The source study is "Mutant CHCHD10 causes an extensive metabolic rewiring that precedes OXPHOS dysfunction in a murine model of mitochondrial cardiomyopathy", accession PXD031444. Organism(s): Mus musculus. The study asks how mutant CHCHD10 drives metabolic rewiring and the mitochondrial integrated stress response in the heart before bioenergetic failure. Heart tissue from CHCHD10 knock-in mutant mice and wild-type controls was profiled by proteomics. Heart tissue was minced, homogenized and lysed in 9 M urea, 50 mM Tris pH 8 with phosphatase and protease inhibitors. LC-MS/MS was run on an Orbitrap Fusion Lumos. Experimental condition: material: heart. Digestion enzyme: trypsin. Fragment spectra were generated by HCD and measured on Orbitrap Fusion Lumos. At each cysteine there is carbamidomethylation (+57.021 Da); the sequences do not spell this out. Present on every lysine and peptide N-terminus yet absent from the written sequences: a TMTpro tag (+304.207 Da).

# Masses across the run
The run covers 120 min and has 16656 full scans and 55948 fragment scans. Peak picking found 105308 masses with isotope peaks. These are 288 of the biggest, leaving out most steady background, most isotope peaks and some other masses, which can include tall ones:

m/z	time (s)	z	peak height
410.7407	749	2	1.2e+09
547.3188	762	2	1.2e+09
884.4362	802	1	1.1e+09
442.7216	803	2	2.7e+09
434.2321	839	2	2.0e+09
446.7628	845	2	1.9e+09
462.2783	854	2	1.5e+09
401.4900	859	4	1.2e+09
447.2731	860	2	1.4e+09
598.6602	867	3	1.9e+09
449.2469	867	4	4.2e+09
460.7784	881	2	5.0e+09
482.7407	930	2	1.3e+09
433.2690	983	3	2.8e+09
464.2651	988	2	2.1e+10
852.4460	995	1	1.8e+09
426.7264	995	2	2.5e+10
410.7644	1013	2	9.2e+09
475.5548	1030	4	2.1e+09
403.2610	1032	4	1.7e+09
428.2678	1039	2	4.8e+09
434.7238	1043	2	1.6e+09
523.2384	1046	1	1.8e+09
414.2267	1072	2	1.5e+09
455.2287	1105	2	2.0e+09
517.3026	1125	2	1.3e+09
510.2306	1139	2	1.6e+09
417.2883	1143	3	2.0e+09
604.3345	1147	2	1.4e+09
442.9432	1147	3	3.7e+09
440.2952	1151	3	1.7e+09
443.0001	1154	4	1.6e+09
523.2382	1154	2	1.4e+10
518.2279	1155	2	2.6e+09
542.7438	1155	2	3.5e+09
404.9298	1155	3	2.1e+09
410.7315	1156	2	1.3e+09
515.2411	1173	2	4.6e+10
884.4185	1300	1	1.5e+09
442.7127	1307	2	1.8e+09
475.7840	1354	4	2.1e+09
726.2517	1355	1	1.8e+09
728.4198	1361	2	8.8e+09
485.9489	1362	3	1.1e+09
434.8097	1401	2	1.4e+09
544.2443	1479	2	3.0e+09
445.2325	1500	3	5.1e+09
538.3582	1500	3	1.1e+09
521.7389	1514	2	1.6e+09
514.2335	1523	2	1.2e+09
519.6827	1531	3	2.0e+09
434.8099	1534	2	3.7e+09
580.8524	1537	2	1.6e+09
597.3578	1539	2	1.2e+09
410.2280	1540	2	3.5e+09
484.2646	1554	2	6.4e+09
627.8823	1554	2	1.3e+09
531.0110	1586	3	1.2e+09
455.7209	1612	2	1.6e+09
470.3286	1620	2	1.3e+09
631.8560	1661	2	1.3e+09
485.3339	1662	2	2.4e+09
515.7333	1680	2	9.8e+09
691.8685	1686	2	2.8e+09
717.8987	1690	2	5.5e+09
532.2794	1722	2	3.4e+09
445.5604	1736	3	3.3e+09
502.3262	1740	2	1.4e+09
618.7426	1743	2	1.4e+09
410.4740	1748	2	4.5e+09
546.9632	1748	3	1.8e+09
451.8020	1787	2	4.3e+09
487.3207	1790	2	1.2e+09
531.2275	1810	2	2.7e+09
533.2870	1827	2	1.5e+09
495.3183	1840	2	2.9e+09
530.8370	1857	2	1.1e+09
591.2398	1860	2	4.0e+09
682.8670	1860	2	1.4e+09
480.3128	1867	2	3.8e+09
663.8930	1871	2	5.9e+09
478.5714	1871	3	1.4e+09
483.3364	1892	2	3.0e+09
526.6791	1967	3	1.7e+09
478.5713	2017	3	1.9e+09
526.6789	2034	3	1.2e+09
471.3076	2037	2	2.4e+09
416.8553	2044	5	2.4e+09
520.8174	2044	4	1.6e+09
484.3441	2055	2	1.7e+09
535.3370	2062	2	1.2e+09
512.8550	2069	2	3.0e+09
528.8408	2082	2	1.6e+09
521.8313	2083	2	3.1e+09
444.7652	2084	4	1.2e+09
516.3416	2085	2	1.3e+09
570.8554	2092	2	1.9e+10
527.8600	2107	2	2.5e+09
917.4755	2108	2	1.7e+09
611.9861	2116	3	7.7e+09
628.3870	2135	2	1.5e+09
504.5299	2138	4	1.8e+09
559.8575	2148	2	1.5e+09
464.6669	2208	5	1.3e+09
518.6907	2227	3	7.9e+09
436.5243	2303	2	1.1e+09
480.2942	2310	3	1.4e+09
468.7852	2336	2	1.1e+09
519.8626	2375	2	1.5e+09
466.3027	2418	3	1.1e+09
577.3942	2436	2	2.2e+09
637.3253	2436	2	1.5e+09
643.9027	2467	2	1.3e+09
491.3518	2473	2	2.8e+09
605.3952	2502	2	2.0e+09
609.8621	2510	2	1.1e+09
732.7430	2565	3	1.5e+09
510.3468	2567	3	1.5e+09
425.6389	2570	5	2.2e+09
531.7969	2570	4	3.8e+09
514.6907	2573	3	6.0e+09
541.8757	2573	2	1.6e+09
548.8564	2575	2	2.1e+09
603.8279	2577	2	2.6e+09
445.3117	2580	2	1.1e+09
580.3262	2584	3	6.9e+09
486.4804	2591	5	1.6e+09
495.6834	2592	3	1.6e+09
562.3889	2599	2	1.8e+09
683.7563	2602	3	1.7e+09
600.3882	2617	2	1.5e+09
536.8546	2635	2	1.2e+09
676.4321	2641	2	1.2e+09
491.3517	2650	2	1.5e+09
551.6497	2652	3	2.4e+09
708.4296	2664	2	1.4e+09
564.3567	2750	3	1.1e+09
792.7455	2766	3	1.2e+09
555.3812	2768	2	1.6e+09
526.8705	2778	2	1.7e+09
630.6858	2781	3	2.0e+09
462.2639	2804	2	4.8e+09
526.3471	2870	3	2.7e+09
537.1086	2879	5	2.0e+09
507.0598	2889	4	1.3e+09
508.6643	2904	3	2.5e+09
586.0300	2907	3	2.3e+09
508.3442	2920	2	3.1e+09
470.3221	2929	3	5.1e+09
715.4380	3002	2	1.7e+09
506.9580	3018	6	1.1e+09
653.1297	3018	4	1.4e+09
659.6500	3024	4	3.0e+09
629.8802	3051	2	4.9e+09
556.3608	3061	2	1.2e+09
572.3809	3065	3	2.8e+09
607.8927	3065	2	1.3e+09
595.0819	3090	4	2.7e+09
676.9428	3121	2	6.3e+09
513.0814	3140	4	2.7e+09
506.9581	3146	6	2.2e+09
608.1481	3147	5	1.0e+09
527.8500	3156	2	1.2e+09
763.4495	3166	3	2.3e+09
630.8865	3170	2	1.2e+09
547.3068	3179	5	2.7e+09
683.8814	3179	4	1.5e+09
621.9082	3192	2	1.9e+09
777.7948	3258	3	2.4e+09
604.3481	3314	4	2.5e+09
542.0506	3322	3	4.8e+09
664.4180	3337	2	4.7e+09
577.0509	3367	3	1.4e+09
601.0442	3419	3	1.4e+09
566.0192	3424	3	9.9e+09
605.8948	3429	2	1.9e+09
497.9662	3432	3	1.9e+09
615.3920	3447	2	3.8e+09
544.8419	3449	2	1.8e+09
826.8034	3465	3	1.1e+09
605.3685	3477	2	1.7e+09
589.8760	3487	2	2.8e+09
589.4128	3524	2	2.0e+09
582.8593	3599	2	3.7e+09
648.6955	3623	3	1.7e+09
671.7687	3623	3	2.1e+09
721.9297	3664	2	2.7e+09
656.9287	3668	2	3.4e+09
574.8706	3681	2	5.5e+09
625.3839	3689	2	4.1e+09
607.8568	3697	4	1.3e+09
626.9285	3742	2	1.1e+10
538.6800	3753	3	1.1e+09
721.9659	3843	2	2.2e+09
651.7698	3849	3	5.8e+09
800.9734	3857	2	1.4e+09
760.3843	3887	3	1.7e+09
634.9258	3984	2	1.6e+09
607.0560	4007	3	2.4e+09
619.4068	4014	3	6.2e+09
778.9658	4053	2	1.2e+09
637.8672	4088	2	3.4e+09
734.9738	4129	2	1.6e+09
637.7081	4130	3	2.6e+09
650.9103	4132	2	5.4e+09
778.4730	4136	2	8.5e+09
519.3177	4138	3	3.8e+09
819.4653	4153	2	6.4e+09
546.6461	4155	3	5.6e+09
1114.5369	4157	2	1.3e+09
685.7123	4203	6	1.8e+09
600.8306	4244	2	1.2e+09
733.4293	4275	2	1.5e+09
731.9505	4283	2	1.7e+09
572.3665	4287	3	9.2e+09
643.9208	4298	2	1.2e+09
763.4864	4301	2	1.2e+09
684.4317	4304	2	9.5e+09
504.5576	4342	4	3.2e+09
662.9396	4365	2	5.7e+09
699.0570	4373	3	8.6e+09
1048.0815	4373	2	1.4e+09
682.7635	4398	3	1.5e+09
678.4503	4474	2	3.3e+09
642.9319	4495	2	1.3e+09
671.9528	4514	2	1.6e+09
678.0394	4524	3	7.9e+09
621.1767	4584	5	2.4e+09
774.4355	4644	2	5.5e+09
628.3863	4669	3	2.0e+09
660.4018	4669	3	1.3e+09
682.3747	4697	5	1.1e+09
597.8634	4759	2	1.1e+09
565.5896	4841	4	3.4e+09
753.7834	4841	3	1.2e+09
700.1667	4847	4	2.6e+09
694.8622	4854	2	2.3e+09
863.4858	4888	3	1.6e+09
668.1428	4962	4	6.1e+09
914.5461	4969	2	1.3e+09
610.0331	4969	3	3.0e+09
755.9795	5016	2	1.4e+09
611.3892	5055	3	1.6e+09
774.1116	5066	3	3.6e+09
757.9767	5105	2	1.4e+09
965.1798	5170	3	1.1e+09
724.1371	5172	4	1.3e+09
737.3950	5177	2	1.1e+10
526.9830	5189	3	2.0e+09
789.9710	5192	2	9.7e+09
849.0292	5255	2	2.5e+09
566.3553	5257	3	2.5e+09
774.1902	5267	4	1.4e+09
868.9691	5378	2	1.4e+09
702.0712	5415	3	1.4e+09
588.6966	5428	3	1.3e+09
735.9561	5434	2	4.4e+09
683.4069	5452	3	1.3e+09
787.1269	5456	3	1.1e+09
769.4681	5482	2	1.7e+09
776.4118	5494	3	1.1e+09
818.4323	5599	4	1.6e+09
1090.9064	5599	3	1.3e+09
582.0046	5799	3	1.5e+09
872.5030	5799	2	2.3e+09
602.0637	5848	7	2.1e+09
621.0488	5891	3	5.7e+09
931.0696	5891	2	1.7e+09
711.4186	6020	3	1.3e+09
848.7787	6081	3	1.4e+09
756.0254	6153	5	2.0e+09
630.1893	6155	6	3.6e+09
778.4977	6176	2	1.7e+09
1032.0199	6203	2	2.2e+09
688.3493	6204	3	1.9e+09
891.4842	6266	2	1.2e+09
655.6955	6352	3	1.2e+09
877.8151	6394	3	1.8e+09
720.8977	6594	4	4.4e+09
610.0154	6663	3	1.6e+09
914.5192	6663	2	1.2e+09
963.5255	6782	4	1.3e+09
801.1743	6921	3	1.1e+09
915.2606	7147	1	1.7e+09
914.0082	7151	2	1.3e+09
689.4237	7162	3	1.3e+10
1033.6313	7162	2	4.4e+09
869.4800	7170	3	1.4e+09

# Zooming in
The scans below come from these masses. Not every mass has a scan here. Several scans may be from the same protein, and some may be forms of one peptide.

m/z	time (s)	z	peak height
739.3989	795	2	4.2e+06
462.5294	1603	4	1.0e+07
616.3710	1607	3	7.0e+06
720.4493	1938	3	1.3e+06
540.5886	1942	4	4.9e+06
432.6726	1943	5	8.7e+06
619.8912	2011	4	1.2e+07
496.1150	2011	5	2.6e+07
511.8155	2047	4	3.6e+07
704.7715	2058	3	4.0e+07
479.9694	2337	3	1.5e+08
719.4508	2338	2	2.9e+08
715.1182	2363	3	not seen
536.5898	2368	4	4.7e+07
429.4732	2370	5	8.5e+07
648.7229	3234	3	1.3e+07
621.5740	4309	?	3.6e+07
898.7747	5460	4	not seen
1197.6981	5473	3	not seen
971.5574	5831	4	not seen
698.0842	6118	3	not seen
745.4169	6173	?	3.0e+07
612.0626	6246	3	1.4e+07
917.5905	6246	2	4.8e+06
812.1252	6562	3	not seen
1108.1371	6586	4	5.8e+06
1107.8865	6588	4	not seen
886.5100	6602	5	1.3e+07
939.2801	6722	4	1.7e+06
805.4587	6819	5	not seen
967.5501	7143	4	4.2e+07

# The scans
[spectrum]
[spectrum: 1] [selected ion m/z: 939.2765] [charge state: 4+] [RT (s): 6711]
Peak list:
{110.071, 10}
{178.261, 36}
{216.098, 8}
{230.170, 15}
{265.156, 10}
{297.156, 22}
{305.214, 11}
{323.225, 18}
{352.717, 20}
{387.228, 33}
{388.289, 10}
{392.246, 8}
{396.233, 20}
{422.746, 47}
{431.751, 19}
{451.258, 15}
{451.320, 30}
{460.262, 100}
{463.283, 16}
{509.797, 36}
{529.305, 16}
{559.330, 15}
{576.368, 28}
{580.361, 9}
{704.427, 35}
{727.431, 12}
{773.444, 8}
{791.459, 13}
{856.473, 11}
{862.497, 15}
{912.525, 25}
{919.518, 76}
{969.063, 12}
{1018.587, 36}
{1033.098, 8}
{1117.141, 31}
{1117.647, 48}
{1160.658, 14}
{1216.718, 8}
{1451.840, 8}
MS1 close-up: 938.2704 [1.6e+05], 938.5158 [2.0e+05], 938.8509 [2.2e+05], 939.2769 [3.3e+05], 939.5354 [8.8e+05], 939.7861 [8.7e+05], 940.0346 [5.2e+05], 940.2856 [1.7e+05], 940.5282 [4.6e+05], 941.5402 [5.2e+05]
Interpreted peaks: 451.32 (y1 +K) | 580.36 (y2 +E) | 727.43 (y3 +F) | 856.47 (y4 +E) | 1451.84 (y6 +YK) | 912.53 (y10^2) | 969.06 (y11^2 +L) | 1033.10 (y12^2 +Q) | 1117.14 (y14^2 +PA) | 1160.66 (y15^2 +S) | 392.25 (b1 +S) | 463.28 (b2 +A) | 576.37 (b3 +L) | 704.43 (b4 +Q) | 791.46 (b5 +S) | 862.50 (b6 +A) | 919.52 (b7 +G) | 1018.59 (b8 +V) | 1117.65 (b9 +V) | 1216.72 (b10 +V) | 773.44 (b5-H2O) | 216.10 (internal QS) | 297.16 (internal PAQ) | 305.21 (intact tag)
Sequences that fit:
1) SALQSAGVVVSMSPAQLGTTIYKEFEK (prob. 0.99)

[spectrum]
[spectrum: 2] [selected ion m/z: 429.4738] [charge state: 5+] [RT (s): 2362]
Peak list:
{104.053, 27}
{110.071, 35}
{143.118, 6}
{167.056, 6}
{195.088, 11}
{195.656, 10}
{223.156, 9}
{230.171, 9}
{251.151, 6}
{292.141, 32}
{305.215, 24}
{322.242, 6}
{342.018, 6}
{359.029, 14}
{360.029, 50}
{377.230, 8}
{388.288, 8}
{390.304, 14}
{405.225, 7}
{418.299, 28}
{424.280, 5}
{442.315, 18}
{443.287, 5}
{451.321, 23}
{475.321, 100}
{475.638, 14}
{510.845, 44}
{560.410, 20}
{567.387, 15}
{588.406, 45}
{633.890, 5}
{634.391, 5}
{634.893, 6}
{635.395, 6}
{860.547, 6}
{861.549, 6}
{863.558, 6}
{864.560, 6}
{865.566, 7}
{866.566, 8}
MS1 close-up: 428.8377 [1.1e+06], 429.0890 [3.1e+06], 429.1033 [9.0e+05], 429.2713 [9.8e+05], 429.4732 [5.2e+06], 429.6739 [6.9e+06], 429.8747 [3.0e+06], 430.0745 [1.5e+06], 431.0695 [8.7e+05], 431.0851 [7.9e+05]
Interpreted peaks: 451.32 (y1 +K) | 442.32 (y2^2 +K) | 510.85 (y3^2 +H) | 567.39 (y4^2 +I) | 424.28 (y5^3 +H) | 443.29 (y6^3 +G) | 475.64 (y7^3 +P) | 418.30 (b1 +I) | 475.32 (b2 +G) | 588.41 (b3 +I) | 390.30 (a1) | 560.41 (a3) | 195.09 (internal GH) | 223.16 (internal HI-CO) | 251.15 (internal HI) | 292.14 (internal PGH) | 405.23 (internal PGHI) | 104.05 (immonium M) | 110.07 (immonium H) | 305.22 (intact tag)
Sequences that fit:
1) IGIMPGHIHKK (prob. 0.99)

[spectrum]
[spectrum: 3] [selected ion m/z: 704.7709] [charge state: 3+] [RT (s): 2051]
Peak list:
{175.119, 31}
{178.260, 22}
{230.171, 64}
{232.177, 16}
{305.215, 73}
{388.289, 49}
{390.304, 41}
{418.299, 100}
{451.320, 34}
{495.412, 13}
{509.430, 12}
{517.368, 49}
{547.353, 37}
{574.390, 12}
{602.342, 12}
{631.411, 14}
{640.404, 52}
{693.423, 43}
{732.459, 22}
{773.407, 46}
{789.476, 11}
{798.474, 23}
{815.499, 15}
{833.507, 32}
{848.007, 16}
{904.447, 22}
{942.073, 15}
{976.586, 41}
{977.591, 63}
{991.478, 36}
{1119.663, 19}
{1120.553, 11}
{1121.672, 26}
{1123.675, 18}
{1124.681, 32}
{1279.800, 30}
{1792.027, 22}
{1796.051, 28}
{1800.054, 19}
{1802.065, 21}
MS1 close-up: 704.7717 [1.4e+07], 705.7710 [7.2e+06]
Interpreted peaks: 451.32 (y1 +K) | 693.42 (y4 +GGQ) | 1279.80 (y7 +PGK) | 640.40 (y7^2) | 798.47 (y11^2) | 848.01 (y12^2 +V) | 418.30 (b1 +L) | 517.37 (b2 +V) | 574.39 (b3 +G) | 631.41 (b4 +G) | 732.46 (b5 +T) | 833.51 (b6 +T) | 815.50 (b6-H2O) | 390.30 (a1) | 547.35 (internal GKG) | 305.22 (intact tag)
Sequences that fit:
1) LVGGTTPGKGGQK (prob. 0.99)

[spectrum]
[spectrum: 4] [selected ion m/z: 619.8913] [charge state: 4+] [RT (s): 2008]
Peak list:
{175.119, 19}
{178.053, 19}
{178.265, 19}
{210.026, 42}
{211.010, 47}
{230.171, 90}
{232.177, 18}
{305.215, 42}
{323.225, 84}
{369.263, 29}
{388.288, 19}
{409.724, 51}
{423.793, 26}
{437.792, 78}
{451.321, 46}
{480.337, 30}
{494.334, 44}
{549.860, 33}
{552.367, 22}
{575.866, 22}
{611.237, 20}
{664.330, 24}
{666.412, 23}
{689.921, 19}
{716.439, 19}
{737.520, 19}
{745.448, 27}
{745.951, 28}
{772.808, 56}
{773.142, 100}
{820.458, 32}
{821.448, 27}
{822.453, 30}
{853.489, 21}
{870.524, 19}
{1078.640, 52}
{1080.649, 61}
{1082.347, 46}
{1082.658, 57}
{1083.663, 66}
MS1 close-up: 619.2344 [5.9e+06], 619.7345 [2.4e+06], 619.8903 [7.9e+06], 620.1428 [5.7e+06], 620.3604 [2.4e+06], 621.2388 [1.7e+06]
Interpreted peaks: 451.32 (y1 +K) | 552.37 (y2 +T) | 666.41 (y3 +N) | 549.86 (y4^2 +K) | 745.45 (y7^2 +YID) | 870.52 (y9^2 +HI) | 737.52 (b1 +K) | 369.26 (b1^2) | 437.79 (b2^2 +H) | 494.33 (b3^2 +I) | 575.87 (b4^2 +Y) | 689.92 (b6^2 +ID) | 305.22 (intact tag) | 745.95 (y7^2 isotope)
Sequences that fit:
1) KHIYIDKNTK (prob. 0.99)

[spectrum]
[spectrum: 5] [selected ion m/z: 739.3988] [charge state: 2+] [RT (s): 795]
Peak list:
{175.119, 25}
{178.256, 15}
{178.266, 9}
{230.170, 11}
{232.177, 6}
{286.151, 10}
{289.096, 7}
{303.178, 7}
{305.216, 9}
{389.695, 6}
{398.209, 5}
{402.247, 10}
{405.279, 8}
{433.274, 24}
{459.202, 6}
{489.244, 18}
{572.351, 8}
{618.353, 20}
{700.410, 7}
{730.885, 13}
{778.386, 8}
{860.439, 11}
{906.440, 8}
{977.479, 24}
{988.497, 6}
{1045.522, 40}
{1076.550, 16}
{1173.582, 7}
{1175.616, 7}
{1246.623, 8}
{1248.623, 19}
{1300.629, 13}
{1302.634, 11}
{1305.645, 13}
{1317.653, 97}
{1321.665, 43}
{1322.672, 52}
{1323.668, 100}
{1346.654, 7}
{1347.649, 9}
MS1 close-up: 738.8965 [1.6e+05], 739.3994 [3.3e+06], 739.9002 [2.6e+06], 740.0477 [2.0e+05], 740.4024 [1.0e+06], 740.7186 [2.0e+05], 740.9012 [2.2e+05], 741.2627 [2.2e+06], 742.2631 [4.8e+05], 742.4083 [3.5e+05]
Interpreted peaks: 175.12 (y1 +R) | 303.18 (y2 +Q) | 402.25 (y3 +V) | 572.35 (y5 +AV) | 700.41 (y6 +Q) | 860.44 (y7 +C) | 988.50 (y8 +Q) | 1045.52 (y9 +G) | 433.27 (b1 +Q) | 618.35 (b3 +GQ) | 778.39 (b4 +C) | 906.44 (b5 +Q) | 977.48 (b6 +A) | 1076.55 (b7 +V) | 1175.62 (b8 +V) | 286.15 (y2-NH3) | 405.28 (a1) | 730.89 (p-NH3^2) | 459.20 (internal CQAV) | 305.22 (intact tag)
Sequences that fit:
1) QGQCQAVVQR (prob. 0.99)

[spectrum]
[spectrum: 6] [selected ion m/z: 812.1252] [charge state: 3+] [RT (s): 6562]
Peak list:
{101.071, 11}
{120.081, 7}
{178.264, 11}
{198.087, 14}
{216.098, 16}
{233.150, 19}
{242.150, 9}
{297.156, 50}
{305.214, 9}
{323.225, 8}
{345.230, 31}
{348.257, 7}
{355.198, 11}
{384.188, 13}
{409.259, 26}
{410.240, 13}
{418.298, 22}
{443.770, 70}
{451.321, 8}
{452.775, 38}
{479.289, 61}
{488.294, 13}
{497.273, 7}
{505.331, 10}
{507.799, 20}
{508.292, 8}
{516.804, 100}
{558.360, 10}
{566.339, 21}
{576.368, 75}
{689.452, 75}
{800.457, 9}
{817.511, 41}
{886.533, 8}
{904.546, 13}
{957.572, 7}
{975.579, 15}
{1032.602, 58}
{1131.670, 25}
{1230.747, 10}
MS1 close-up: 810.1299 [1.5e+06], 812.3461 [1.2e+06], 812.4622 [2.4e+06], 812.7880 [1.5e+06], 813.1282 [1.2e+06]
Interpreted peaks: 233.15 (y2 +TI) | 800.46 (y8) | 418.30 (b1 +I) | 505.33 (b2 +S) | 576.37 (b3 +A) | 689.45 (b4 +L) | 817.51 (b5 +Q) | 904.55 (b6 +S) | 975.58 (b7 +A) | 1032.60 (b8 +G) | 1131.67 (b9 +V) | 1230.75 (b10 +V) | 558.36 (b3-H2O) | 886.53 (b6-H2O) | 957.57 (b7-H2O) | 198.09 (internal QS-H2O) | 216.10 (internal QS) | 242.15 (internal LQ) | 297.16 (internal PAQ) | 384.19 (internal SPAQ) | 410.24 (internal PAQL) | 101.07 (immonium Q) | 305.21 (intact tag)
Sequences that fit:
1) ISALQSAGVVVSMSPAQLGTTI (prob. 0.99)

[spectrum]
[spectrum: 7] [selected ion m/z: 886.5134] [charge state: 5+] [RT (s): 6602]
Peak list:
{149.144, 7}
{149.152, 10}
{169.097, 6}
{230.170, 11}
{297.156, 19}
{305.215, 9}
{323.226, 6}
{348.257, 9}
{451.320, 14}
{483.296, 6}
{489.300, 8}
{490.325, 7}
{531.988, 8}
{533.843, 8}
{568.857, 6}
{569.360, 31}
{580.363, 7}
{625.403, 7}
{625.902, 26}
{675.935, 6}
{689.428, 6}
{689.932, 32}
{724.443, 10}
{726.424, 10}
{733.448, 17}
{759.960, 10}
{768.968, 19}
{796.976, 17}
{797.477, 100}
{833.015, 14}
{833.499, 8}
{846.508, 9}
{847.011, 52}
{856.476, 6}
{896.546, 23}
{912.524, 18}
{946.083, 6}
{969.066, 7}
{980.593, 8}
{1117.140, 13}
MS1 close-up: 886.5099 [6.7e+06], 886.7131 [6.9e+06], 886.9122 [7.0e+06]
Against scan 1, the neutral mass is about 674.45 Da heavier. The peaks in common include that scan's y1, y2, y4, y10^2, y11^2 and y14^2.
Interpreted peaks: 451.32 (y1 +K) | 580.36 (y2 +E) | 856.48 (y4 +EF) | 726.42 (y6^2 +YK) | 912.52 (y10^2) | 969.07 (y11^2 +L) | 1117.14 (y14^2 +PAQ) | 490.33 (b3^2 +EKI) | 533.84 (b4^2 +S) | 569.36 (b5^2 +A) | 625.90 (b6^2 +L) | 689.93 (b7^2 +Q) | 733.45 (b8^2 +S) | 768.97 (b9^2 +A) | 797.48 (b10^2 +G) | 847.01 (b11^2 +V) | 896.55 (b12^2 +V) | 946.08 (b13^2 +V) | 724.44 (b8-H2O^2) | 759.96 (b9-H2O^2) | 980.59 (b14-H2O^2) | 169.10 (internal PA) | 297.16 (internal PAQ) | 305.22 (intact tag)
Sequences that fit:
1) EKISALQSAGVVVSMSPAQLGTTIYKEFEK (prob. 0.99)

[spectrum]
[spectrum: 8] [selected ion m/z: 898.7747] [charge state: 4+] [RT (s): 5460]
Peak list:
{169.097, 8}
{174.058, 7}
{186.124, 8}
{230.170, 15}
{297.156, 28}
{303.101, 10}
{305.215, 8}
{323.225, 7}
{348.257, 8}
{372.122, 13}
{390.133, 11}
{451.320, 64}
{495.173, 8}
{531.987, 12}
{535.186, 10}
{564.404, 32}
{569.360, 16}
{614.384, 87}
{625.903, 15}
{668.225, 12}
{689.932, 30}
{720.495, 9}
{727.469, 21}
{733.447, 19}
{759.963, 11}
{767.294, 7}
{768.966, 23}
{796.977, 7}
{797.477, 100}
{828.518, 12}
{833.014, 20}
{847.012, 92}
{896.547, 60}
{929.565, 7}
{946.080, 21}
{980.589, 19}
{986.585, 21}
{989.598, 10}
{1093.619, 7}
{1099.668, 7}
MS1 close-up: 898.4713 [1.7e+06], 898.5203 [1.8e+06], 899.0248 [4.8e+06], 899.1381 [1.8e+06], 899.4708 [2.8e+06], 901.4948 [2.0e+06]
Interpreted peaks: 451.32 (y1 +K) | 614.38 (y2 +Y) | 727.47 (y3 +I) | 828.52 (y4 +T) | 929.57 (y5 +T) | 986.59 (y6 +G) | 1099.67 (y7 +L) | 569.36 (b5^2) | 625.90 (b6^2 +L) | 689.93 (b7^2 +Q) | 733.45 (b8^2 +S) | 768.97 (b9^2 +A) | 797.48 (b10^2 +G) | 847.01 (b11^2 +V) | 896.55 (b12^2 +V) | 946.08 (b13^2 +V) | 989.60 (b14^2 +S) | 759.96 (b9-H2O^2) | 980.59 (b14-H2O^2) | 169.10 (internal PA) | 297.16 (internal PAQ) | 305.22 (intact tag)
Sequences that fit:
1) EKISALQSAGVVVSMSPAQLGTTIYK isolated at M+1 (prob. 0.98)

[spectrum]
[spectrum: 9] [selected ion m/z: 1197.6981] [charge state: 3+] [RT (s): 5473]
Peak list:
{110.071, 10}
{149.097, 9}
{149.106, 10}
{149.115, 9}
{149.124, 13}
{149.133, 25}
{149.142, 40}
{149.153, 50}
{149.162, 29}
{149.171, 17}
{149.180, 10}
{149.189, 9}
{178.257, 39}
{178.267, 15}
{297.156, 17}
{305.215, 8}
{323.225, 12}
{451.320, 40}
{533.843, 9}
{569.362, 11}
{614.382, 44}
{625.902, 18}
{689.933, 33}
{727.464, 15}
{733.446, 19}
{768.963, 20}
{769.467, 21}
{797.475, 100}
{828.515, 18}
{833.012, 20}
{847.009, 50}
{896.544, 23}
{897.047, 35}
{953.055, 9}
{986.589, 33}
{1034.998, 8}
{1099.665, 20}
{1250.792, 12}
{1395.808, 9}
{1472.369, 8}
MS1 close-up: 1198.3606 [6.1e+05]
Compared with scan 7, the neutral mass is about 837.46 Da lighter. Recurring here: that scan's b6^2, b7^2, b8^2, b9^2, b10^2, b11^2, b12^2 and y1.
Interpreted peaks: 451.32 (y1 +K) | 614.38 (y2 +Y) | 727.46 (y3 +I) | 828.52 (y4 +T) | 986.59 (y6 +GT) | 1099.67 (y7 +L) | 1395.81 (y10 +PAQ) | 533.84 (b4^2) | 569.36 (b5^2 +A) | 1250.79 (b6 +L) | 625.90 (b6^2) | 689.93 (b7^2 +Q) | 733.45 (b8^2 +S) | 768.96 (b9^2 +A) | 797.48 (b10^2 +G) | 847.01 (b11^2 +V) | 896.54 (b12^2 +V) | 297.16 (internal PAQ) | 305.22 (intact tag) | 769.47 (b9^2 isotope) | 897.05 (b12^2 isotope)
Sequences that fit:
1) EKISALQSAGVVVSMSPAQLGTTIYK (prob. 0.99)

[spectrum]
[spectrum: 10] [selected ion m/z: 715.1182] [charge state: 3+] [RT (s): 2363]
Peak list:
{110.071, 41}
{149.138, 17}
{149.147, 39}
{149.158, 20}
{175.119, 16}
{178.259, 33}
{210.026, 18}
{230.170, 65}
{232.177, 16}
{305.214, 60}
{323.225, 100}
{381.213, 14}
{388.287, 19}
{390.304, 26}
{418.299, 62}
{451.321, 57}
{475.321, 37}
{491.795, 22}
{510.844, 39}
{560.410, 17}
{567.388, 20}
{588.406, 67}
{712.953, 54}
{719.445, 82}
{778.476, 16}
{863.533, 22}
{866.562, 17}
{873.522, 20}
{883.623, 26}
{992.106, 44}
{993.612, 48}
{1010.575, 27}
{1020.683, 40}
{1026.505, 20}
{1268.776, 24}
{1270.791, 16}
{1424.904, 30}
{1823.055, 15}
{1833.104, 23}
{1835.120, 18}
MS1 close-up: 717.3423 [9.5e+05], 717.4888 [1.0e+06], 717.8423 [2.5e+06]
The same neutral mass as scan 2, in a different charge state and at about the same time. Shared peaks include that scan's b1, b2, b3, y1, y3^2 and y4^2.
Interpreted peaks: 451.32 (y1 +K) | 883.62 (y2 +K) | 1020.68 (y3 +H) | 510.84 (y3^2) | 567.39 (y4^2 +I) | 1424.90 (y7 +PGH) | 712.95 (y7^2) | 778.48 (y8^2 +M) | 863.53 (y10^2 +GI) | 418.30 (b1 +I) | 475.32 (b2 +G) | 588.41 (b3 +I) | 719.45 (b4 +M) | 873.52 (b6 +PG) | 1010.58 (b7 +H) | 390.30 (a1) | 560.41 (a3) | 110.07 (immonium H) | 305.21 (intact tag)
Sequences that fit:
1) IGIMPGHIHKK (prob. 0.99)

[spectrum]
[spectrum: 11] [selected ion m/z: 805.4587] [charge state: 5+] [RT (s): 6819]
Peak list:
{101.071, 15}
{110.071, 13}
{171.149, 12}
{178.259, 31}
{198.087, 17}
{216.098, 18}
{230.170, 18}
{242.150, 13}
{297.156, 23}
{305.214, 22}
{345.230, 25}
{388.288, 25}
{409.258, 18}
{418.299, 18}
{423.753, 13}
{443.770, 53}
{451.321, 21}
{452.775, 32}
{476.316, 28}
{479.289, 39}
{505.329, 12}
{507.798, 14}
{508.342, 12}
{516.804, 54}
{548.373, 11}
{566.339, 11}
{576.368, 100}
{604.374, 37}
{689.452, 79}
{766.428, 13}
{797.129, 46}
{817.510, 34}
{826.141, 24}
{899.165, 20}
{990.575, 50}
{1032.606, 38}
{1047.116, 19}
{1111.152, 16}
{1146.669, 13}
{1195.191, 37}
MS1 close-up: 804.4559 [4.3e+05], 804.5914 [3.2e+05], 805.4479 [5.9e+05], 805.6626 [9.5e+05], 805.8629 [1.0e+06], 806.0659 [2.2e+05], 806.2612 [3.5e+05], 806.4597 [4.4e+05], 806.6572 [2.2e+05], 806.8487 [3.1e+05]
Against scan 6, the neutral mass is about 1588.90 Da heavier. The peaks in common include that scan's b1, b2, b3, b4, b5 and b8.
Interpreted peaks: 990.58 (y11^2) | 1047.12 (y12^2 +L) | 1111.15 (y13^2 +Q) | 1146.67 (y14^2 +A) | 1195.19 (y15^2 +P) | 797.13 (y15^3) | 826.14 (y16^3 +S) | 418.30 (b1 +I) | 505.33 (b2 +S) | 576.37 (b3 +A) | 689.45 (b4 +L) | 817.51 (b5 +Q) | 1032.61 (b8 +SAG) | 548.37 (a3) | 198.09 (internal QS-H2O) | 216.10 (internal QS) | 242.15 (internal LQ) | 297.16 (internal PAQ) | 101.07 (immonium Q) | 305.21 (intact tag)
Sequences that fit:
1) ISALQSAGVVVSMSPAQLGTTIYKEFEKR (prob. 0.90)

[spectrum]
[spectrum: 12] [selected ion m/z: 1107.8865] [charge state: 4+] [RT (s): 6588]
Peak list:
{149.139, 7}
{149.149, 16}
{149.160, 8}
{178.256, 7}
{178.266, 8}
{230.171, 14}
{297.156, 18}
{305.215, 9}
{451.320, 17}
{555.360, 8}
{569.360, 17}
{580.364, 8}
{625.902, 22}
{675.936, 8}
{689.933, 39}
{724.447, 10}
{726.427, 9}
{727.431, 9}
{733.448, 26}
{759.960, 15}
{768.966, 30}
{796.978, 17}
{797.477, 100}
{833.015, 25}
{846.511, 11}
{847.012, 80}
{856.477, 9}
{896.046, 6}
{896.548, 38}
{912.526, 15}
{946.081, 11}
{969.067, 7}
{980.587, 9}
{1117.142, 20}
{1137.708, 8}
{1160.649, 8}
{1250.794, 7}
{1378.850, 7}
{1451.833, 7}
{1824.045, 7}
The same neutral mass as scan 7, at another charge and at about the same time. The peaks in common include that scan's b13^2, y1, y2, y4, y6^2, y10^2, y11^2 and y14^2.
Interpreted peaks: 451.32 (y1 +K) | 580.36 (y2 +E) | 727.43 (y3 +F) | 856.48 (y4 +E) | 1451.83 (y6 +YK) | 726.43 (y6^2) | 1824.05 (y10) | 912.53 (y10^2) | 969.07 (y11^2 +L) | 1117.14 (y14^2 +PAQ) | 1160.65 (y15^2 +S) | 1137.71 (b5) | 569.36 (b5^2) | 1250.79 (b6 +L) | 625.90 (b6^2) | 1378.85 (b7 +Q) | 689.93 (b7^2) | 733.45 (b8^2 +S) | 768.97 (b9^2 +A) | 797.48 (b10^2 +G) | 847.01 (b11^2 +V) | 896.55 (b12^2 +V) | 946.08 (b13^2 +V) | 724.45 (b8-H2O^2) | 759.96 (b9-H2O^2) | 980.59 (b14-H2O^2) | 297.16 (internal PAQ) | 305.22 (intact tag)
Sequences that fit:
1) EKISALQSAGVVVSMSPAQLGTTIYKEFEK (prob. 0.99)

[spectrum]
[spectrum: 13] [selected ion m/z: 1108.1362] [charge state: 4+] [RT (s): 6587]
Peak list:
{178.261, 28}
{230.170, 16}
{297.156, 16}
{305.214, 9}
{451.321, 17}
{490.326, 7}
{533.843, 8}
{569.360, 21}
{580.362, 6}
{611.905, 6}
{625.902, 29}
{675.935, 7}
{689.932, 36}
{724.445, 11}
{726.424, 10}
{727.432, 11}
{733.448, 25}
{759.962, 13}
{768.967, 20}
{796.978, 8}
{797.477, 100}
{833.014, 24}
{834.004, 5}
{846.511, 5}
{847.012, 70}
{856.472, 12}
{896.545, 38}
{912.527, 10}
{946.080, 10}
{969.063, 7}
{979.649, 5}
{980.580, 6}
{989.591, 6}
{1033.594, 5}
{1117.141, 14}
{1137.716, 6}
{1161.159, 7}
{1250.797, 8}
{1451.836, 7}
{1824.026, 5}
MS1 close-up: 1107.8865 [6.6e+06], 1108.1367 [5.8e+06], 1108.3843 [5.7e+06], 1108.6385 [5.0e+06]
Interpreted peaks: 451.32 (y1 +K) | 580.36 (y2 +E) | 727.43 (y3 +F) | 856.47 (y4 +E) | 1451.84 (y6 +YK) | 726.42 (y6^2) | 1824.03 (y10) | 912.53 (y10^2) | 969.06 (y11^2 +L) | 1117.14 (y14^2 +PAQ) | 979.65 (b3 +EKI) | 490.33 (b3^2) | 533.84 (b4^2 +S) | 1137.72 (b5 +A) | 569.36 (b5^2) | 1250.80 (b6 +L) | 625.90 (b6^2) | 689.93 (b7^2 +Q) | 733.45 (b8^2 +S) | 768.97 (b9^2 +A) | 797.48 (b10^2 +G) | 847.01 (b11^2 +V) | 896.55 (b12^2 +V) | 946.08 (b13^2 +V) | 989.59 (b14^2 +S) | 724.45 (b8-H2O^2) | 759.96 (b9-H2O^2) | 297.16 (internal PAQ) | 305.21 (intact tag)
Sequences that fit:
1) EKISALQSAGVVVSMSPAQLGTTIYKEFEK isolated at M+1 (prob. 0.85)

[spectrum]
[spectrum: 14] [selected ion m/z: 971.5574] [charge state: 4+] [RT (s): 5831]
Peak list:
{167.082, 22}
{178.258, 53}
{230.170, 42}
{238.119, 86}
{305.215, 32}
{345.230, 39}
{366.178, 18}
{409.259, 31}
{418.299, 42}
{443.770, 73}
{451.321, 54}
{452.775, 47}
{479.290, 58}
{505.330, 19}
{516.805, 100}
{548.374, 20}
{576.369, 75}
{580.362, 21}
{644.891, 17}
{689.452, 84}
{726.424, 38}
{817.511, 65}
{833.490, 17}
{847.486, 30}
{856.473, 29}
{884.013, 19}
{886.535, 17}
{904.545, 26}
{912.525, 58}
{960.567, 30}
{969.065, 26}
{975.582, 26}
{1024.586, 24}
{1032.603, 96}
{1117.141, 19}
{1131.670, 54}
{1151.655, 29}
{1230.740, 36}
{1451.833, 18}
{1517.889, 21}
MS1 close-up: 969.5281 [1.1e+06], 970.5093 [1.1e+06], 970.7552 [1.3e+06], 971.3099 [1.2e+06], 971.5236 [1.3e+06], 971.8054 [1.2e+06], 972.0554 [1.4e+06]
Compared with scan 1, the neutral mass is about 129.12 Da heavier. The peaks in common include that scan's y1, y2, y4, y6, y10^2, y11^2 and y14^2.
Interpreted peaks: 451.32 (y1 +K) | 580.36 (y2 +E) | 856.47 (y4 +EF) | 644.89 (y5^2 +K) | 1451.83 (y6 +Y) | 726.42 (y6^2) | 833.49 (y8^2 +TI) | 884.01 (y9^2 +T) | 912.53 (y10^2 +G) | 969.07 (y11^2 +L) | 1117.14 (y14^2 +PAQ) | 418.30 (b1 +I) | 505.33 (b2 +S) | 576.37 (b3 +A) | 689.45 (b4 +L) | 817.51 (b5 +Q) | 904.55 (b6 +S) | 975.58 (b7 +A) | 1032.60 (b8 +G) | 1131.67 (b9 +V) | 1230.74 (b10 +V) | 1024.59 (y12-NH3^2) | 1151.66 (y15-H2O^2) | 886.54 (b6-H2O) | 548.37 (a3) | 305.22 (intact tag)
Sequences that fit:
1) ISALQSAGVVVSM[Oxidation]SPAQLGTTIYKEFEK (prob. 0.90)

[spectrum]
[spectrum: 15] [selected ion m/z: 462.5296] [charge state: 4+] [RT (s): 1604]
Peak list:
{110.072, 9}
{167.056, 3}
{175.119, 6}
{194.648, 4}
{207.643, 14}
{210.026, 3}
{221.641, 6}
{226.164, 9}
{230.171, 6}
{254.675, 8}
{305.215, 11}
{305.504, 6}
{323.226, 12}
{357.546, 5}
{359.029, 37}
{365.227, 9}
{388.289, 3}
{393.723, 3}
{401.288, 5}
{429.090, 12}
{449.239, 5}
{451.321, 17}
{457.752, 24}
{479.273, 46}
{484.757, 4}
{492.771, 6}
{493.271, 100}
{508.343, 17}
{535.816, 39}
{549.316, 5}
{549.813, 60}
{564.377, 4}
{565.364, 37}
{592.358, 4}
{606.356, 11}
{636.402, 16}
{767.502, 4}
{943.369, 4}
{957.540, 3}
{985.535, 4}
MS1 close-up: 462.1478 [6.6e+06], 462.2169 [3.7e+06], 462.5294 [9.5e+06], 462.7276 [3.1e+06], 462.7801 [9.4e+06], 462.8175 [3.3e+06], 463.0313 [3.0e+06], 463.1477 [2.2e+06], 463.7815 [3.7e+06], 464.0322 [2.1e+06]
Interpreted peaks: 451.32 (y1 +K) | 226.16 (y1^2) | 508.34 (y2 +G) | 254.68 (y2^2) | 565.36 (y3 +G) | 636.40 (y4 +A) | 592.36 (b2 +RM) | 393.72 (b4^2 +GH) | 457.75 (b6^2 +AG) | 305.50 (b6^3) | 985.54 (b7 +A) | 493.27 (b7^2) | 549.81 (b8^2 +I) | 606.36 (b9^2 +I) | 449.24 (b6-NH3^2) | 484.76 (b7-NH3^2) | 957.54 (a7) | 110.07 (immonium H) | 305.22 (intact tag)
Sequences that fit:
1) RMGHAGAIIAGGK (prob. 0.99)

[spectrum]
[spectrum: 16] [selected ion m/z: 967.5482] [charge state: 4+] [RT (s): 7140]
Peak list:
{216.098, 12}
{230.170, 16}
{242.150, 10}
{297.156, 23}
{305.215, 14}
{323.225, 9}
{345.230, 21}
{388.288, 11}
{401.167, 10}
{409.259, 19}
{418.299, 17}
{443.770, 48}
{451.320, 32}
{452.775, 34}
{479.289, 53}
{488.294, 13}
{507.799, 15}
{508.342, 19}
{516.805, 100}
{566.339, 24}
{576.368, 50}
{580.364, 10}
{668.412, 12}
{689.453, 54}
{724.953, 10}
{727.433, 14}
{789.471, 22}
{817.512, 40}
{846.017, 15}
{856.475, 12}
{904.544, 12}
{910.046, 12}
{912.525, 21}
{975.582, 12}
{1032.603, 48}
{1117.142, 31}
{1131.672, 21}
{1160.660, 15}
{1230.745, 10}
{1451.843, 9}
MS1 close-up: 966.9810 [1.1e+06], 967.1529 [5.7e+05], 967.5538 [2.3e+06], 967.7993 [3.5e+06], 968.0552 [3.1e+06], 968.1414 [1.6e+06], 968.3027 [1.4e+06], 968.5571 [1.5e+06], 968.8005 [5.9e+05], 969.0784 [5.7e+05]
Compared with scan 14, this peptide measures about 16.04 Da lighter. Recurring here: that scan's b9, b10, y1, y2, y4, y6, y10^2 and y14^2.
Interpreted peaks: 451.32 (y1 +K) | 580.36 (y2 +E) | 727.43 (y3 +F) | 856.48 (y4 +E) | 1451.84 (y6 +YK) | 912.53 (y10^2) | 1117.14 (y14^2) | 1160.66 (y15^2 +S) | 418.30 (b1 +I) | 576.37 (b3 +SA) | 689.45 (b4 +L) | 817.51 (b5 +Q) | 904.54 (b6 +S) | 975.58 (b7 +A) | 1032.60 (b8 +G) | 1131.67 (b9 +V) | 1230.75 (b10 +V) | 216.10 (internal QS) | 242.15 (internal LQ) | 297.16 (internal PAQ) | 305.22 (intact tag)
Sequences that fit:
1) ISALQSAGVVVSMSPAQLGTTIYKEFEK (prob. 0.99)

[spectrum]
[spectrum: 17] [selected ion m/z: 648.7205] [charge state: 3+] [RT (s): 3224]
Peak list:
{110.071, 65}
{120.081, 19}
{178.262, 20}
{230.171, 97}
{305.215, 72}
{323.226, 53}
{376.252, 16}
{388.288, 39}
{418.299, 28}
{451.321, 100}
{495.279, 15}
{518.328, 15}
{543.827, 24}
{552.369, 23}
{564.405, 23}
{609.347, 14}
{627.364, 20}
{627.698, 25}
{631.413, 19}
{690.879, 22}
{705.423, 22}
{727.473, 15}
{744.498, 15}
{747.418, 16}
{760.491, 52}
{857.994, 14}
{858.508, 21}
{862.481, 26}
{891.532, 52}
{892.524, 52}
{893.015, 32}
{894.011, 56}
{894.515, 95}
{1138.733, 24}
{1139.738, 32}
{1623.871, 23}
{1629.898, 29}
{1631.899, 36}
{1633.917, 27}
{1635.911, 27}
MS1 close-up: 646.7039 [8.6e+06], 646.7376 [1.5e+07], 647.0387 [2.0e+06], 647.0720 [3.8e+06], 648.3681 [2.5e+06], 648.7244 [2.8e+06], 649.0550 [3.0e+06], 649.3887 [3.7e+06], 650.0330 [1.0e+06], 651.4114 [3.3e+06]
Interpreted peaks: 451.32 (y1 +K) | 564.41 (y2 +L) | 727.47 (y3 +Y) | 858.51 (y4 +M) | 543.83 (b4^2) | 609.35 (b5^2 +M) | 690.88 (b6^2 +Y) | 747.42 (b7^2 +L) | 305.22 (intact tag)
Sequences that fit:
1) GKYEMYLK (prob. 0.99)

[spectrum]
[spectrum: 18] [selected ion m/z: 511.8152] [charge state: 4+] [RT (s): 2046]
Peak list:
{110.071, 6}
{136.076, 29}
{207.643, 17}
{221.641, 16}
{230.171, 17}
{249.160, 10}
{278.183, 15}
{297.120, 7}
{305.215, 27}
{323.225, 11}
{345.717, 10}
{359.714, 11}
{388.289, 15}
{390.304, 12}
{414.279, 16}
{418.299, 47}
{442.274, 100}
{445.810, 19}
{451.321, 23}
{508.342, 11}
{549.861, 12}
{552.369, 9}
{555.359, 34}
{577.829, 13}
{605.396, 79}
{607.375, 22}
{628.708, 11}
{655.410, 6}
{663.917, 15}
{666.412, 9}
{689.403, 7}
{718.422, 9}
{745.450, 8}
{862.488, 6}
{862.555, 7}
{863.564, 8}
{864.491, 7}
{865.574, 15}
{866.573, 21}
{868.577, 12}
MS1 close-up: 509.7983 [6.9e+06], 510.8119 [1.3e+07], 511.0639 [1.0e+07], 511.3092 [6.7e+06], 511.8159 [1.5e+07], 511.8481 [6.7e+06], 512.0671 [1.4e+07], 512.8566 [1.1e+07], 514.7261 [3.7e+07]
Against scan 4, this peptide measures about 432.30 Da lighter. Recurring here: scan 4's y1, y2, y3, y4^2 and y7^2. Shifted by that mass, divided by the ion's charge: that scan's b2^2 to 221.64 (b1^2 here), b3^2 to 278.18 (b2^2 here), b4^2 to 359.71 (b3^2 here).
Interpreted peaks: 451.32 (y1 +K) | 552.37 (y2 +T) | 666.41 (y3 +N) | 549.86 (y4^2 +K) | 607.38 (y5^2 +D) | 663.92 (y6^2 +I) | 745.45 (y7^2 +Y) | 442.27 (b1 +H) | 221.64 (b1^2) | 555.36 (b2 +I) | 278.18 (b2^2) | 718.42 (b3 +Y) | 359.71 (b3^2) | 655.41 (y6-NH3^2) | 414.28 (a1) | 110.07 (immonium H) | 136.08 (immonium Y) | 305.22 (intact tag)
Sequences that fit:
1) HIYIDKNTK (prob. 0.99)

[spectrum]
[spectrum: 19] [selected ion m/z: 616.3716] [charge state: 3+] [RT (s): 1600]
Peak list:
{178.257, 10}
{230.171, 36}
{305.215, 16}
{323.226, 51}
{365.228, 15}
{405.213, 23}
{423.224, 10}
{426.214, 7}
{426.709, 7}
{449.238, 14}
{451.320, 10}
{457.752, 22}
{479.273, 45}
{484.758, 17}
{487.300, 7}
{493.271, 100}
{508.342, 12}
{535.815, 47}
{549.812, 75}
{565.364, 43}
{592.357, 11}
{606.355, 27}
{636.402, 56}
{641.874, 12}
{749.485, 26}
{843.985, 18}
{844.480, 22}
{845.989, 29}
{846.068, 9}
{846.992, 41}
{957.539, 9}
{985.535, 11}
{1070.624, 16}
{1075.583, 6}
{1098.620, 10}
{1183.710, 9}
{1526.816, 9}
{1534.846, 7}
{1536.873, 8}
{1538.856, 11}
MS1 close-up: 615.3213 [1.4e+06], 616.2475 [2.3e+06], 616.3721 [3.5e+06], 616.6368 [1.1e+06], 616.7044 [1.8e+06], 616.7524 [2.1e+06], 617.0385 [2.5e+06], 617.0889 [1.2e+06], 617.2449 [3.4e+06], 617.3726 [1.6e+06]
The same neutral mass as scan 15, in a different charge state and at about the same time. Shared peaks include scan 15's b7, b7^2, b8^2, b9^2, y1, y2, y3 and y4.
Interpreted peaks: 451.32 (y1 +K) | 508.34 (y2 +G) | 565.36 (y3 +G) | 636.40 (y4 +A) | 749.49 (y5 +I) | 592.36 (b2 +RM) | 457.75 (b6^2) | 985.54 (b7 +A) | 493.27 (b7^2) | 1098.62 (b8 +I) | 549.81 (b8^2) | 606.36 (b9^2 +I) | 641.87 (b10^2 +A) | 487.30 (y8-NH3^2) | 449.24 (b6-NH3^2) | 484.76 (b7-NH3^2) | 957.54 (a7) | 1070.62 (a8) | 305.22 (intact tag)
Sequences that fit:
1) RMGHAGAIIAGGK (prob. 0.99)

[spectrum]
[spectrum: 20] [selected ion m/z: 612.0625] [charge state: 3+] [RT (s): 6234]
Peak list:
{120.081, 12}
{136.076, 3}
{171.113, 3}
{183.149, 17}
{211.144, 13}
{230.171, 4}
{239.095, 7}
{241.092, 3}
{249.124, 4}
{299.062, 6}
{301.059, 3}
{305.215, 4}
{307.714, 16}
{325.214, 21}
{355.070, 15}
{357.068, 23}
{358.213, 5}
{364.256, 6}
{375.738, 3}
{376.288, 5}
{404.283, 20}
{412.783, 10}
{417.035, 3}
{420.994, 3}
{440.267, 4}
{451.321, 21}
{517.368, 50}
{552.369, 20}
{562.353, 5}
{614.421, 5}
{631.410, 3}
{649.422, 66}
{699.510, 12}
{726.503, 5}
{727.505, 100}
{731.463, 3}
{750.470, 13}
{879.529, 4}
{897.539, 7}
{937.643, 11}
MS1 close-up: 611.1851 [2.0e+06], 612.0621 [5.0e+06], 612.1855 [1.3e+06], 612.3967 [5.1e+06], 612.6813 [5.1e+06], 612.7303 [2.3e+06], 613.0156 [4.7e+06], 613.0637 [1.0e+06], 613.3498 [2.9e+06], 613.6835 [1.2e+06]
Interpreted peaks: 451.32 (y1 +K) | 552.37 (y2 +T) | 649.42 (y3 +P) | 325.21 (y3^2) | 750.47 (y4 +T) | 375.74 (y4^2) | 897.54 (y5 +F) | 404.28 (b1 +V) | 517.37 (b2 +L) | 614.42 (b3 +P) | 727.51 (b4 +L) | 937.64 (b6 +PI) | 631.41 (y3-H2O) | 879.53 (y5-H2O) | 440.27 (y5-H2O^2) | 376.29 (a1) | 699.51 (a4) | 183.15 (internal LP-CO) | 211.14 (internal LP) | 249.12 (internal FT) | 358.21 (internal PIF) | 120.08 (immonium F) | 305.22 (intact tag)
Sequences that fit:
1) VLPLPIFTPTK (prob. 0.99)

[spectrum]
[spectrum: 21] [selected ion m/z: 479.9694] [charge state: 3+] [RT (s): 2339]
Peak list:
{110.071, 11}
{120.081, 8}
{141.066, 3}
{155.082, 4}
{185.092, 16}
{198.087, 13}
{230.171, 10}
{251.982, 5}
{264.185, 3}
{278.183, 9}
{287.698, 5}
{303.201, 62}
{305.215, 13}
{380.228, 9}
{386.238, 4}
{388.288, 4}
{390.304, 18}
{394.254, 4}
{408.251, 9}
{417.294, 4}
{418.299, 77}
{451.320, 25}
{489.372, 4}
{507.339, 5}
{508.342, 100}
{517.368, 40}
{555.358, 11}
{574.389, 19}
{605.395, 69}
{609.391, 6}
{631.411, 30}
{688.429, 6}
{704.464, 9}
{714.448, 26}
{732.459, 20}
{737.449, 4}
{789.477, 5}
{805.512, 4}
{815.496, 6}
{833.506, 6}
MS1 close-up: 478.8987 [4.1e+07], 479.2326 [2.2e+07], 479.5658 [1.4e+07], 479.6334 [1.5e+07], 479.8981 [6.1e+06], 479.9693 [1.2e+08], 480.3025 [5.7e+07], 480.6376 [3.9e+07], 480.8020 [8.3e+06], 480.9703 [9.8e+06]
Relative to scan 3, this peptide measures about 674.40 Da lighter. Recurring here: that scan's b1, b2, b3, b4, b5, b6 and y1. Shifted by that mass, divided by the ion's charge: scan 3's y7 to 605.40 (y3 here), y7^2 to 303.20 (y3^2 here).
Interpreted peaks: 451.32 (y1 +K) | 508.34 (y2 +G) | 605.40 (y3 +P) | 303.20 (y3^2) | 418.30 (b1 +L) | 517.37 (b2 +V) | 574.39 (b3 +G) | 631.41 (b4 +G) | 732.46 (b5 +T) | 833.51 (b6 +T) | 688.43 (y4-H2O) | 789.48 (y5-H2O) | 714.45 (b5-H2O) | 815.50 (b6-H2O) | 390.30 (a1) | 489.37 (a2) | 704.46 (a5) | 805.51 (a6) | 155.08 (internal PG) | 305.22 (intact tag)
Sequences that fit:
1) LVGGTTPGK (prob. 0.99)

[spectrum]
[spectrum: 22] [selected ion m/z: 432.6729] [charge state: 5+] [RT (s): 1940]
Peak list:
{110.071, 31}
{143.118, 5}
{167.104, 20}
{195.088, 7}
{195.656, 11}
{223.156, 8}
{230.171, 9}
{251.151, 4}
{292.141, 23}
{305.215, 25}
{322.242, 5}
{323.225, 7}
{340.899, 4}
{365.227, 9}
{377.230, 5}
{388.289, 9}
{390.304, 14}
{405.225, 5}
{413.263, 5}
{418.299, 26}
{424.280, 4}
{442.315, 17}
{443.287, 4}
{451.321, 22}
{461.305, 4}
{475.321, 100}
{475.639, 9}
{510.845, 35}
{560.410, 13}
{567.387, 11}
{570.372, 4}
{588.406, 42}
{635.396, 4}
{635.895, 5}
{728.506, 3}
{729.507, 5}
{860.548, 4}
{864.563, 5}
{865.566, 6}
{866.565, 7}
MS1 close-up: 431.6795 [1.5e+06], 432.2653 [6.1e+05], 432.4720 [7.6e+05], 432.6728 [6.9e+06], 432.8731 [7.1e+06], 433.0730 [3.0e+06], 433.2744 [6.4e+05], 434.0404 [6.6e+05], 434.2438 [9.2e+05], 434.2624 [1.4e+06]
Relative to scan 10, the neutral mass is about 16.00 Da heavier. The peaks in common include scan 10's b1, b2, b3, y1, y3^2 and y4^2.
Interpreted peaks: 451.32 (y1 +K) | 442.32 (y2^2 +K) | 510.85 (y3^2 +H) | 340.90 (y3^3) | 567.39 (y4^2 +I) | 424.28 (y5^3 +H) | 443.29 (y6^3 +G) | 475.64 (y7^3 +P) | 418.30 (b1 +I) | 475.32 (b2 +G) | 588.41 (b3 +I) | 390.30 (a1) | 560.41 (a3) | 195.09 (internal GH) | 223.16 (internal HI-CO) | 251.15 (internal HI) | 292.14 (internal PGH) | 405.23 (internal PGHI) | 570.37 (internal HK) | 110.07 (immonium H) | 305.22 (intact tag)
Sequences that fit:
1) IGIM[Oxidation]PGHIHKK (prob. 0.98)

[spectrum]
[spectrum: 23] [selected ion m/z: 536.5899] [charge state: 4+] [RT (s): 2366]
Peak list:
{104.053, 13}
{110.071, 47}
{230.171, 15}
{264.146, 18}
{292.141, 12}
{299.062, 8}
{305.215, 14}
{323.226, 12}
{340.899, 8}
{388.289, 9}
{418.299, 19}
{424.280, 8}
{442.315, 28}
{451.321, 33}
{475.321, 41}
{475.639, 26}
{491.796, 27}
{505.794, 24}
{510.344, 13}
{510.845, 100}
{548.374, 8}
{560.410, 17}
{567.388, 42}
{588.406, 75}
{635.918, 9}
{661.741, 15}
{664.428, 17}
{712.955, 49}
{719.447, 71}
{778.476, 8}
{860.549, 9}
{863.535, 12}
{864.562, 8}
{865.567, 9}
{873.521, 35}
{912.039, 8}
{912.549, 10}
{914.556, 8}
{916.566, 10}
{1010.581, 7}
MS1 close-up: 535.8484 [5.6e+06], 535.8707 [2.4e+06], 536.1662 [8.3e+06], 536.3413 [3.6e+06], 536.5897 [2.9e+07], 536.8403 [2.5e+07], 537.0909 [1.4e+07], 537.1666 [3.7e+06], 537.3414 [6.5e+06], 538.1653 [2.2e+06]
The same neutral mass as scan 2, at another charge and at about the same time. The peaks in common include scan 2's b2, b3, y1, y2^2, y3^2, y4^2, y5^3 and y7^3.
Interpreted peaks: 451.32 (y1 +K) | 442.32 (y2^2 +K) | 510.85 (y3^2 +H) | 340.90 (y3^3) | 567.39 (y4^2 +I) | 635.92 (y5^2 +H) | 424.28 (y5^3) | 664.43 (y6^2 +G) | 712.96 (y7^2 +P) | 475.64 (y7^3) | 778.48 (y8^2 +M) | 863.54 (y10^2 +GI) | 418.30 (b1 +I) | 475.32 (b2 +G) | 588.41 (b3 +I) | 719.45 (b4 +M) | 873.52 (b6 +PG) | 1010.58 (b7 +H) | 505.79 (b7^2) | 560.41 (a3) | 292.14 (internal PGH) | 104.05 (immonium M) | 110.07 (immonium H) | 305.22 (intact tag)
Sequences that fit:
1) IGIMPGHIHKK (prob. 0.99)

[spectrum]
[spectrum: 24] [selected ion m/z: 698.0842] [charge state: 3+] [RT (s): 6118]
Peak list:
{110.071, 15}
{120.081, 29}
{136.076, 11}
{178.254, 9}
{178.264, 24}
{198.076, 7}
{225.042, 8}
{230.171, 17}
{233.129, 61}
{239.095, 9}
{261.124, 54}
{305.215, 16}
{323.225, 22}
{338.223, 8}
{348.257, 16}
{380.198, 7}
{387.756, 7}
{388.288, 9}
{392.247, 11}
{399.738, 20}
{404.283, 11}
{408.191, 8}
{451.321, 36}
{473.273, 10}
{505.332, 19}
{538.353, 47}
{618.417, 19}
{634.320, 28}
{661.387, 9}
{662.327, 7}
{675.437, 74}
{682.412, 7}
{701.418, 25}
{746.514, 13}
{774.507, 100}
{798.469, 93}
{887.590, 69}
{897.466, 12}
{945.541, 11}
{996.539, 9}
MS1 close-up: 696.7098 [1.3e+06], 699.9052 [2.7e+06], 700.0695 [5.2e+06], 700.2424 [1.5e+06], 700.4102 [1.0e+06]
Interpreted peaks: 451.32 (y1 +K) | 538.35 (y2 +S) | 701.42 (y3 +Y) | 798.47 (y4 +P) | 399.74 (y4^2) | 945.54 (y5 +F) | 473.27 (y5^2) | 392.25 (b1 +S) | 505.33 (b2 +I) | 618.42 (b3 +I) | 675.44 (b4 +G) | 774.51 (b5 +V) | 887.59 (b6 +I) | 746.51 (a5) | 233.13 (internal PY-CO) | 261.12 (internal PY) | 408.19 (internal PYF) | 120.08 (immonium F) | 136.08 (immonium Y) | 305.22 (intact tag)
Sequences that fit:
1) SIIGVIPYFPYSK (prob. 0.99)

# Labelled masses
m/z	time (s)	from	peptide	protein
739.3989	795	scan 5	QGQCQAVVQR	Tcap
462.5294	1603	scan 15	RMGHAGAIIAGGK	Suclg1
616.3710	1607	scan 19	RMGHAGAIIAGGK	Suclg1
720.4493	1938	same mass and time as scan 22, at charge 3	IGIM[Oxidation]PGHIHKK	Suclg1
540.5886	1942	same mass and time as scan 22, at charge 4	IGIM[Oxidation]PGHIHKK	Suclg1
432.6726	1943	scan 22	IGIM[Oxidation]PGHIHKK	Suclg1
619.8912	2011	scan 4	KHIYIDKNTK	Suclg1
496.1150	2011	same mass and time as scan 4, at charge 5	KHIYIDKNTK	Suclg1
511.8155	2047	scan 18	HIYIDKNTK	Suclg1
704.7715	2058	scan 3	LVGGTTPGKGGQK	Suclg1
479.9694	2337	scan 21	LVGGTTPGK	Suclg1
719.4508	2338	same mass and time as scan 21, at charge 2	LVGGTTPGK	Suclg1
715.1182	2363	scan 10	IGIMPGHIHKK	Suclg1
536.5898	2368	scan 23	IGIMPGHIHKK	Suclg1
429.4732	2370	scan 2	IGIMPGHIHKK	Suclg1
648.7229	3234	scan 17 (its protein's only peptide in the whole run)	GKYEMYLK	Itih3 (rests on one peptide)
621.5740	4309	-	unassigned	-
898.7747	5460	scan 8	EKISALQSAGVVVSMSPAQLGTTIYK isolated at M+1	Suclg1
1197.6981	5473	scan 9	EKISALQSAGVVVSMSPAQLGTTIYK	Suclg1
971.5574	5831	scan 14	ISALQSAGVVVSM[Oxidation]SPAQLGTTIYKEFEK	Suclg1
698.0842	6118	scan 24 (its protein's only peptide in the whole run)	SIIGVIPYFPYSK	Prpsap2 (rests on one peptide)
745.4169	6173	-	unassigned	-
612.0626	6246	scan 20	VLPLPIFTPTK	Tcap
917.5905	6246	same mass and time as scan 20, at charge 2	VLPLPIFTPTK	Tcap
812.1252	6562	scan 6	ISALQSAGVVVSMSPAQLGTTI	Suclg1
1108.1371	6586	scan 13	EKISALQSAGVVVSMSPAQLGTTIYKEFEK isolated at M+1	Suclg1
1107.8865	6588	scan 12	EKISALQSAGVVVSMSPAQLGTTIYKEFEK	Suclg1
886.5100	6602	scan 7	EKISALQSAGVVVSMSPAQLGTTIYKEFEK	Suclg1
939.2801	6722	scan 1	SALQSAGVVVSMSPAQLGTTIYKEFEK	Suclg1
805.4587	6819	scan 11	ISALQSAGVVVSMSPAQLGTTIYKEFEKR	Suclg1
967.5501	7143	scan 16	ISALQSAGVVVSMSPAQLGTTIYKEFEK	Suclg1

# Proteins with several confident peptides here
- Scans 1, 2, 3, 4, 6, 7, 8, 9, 10, 11, 12, 13, 14, 15, 16, 18, 19, 21, 22 and 23: 12 peptides of Succinate--CoA ligase [ADP/GDP-forming] subunit alpha, mitochondrial (Suclg1, Q9WUM5). These scans cover residues 48-57, 82-94, 183-193, 296-308 and 313-343 of its 346 residues.
- Scans 5 and 20: 2 peptides of Telethonin (Tcap, O70548). These scans cover residues 54-63 and 88-98 of its 167 residues.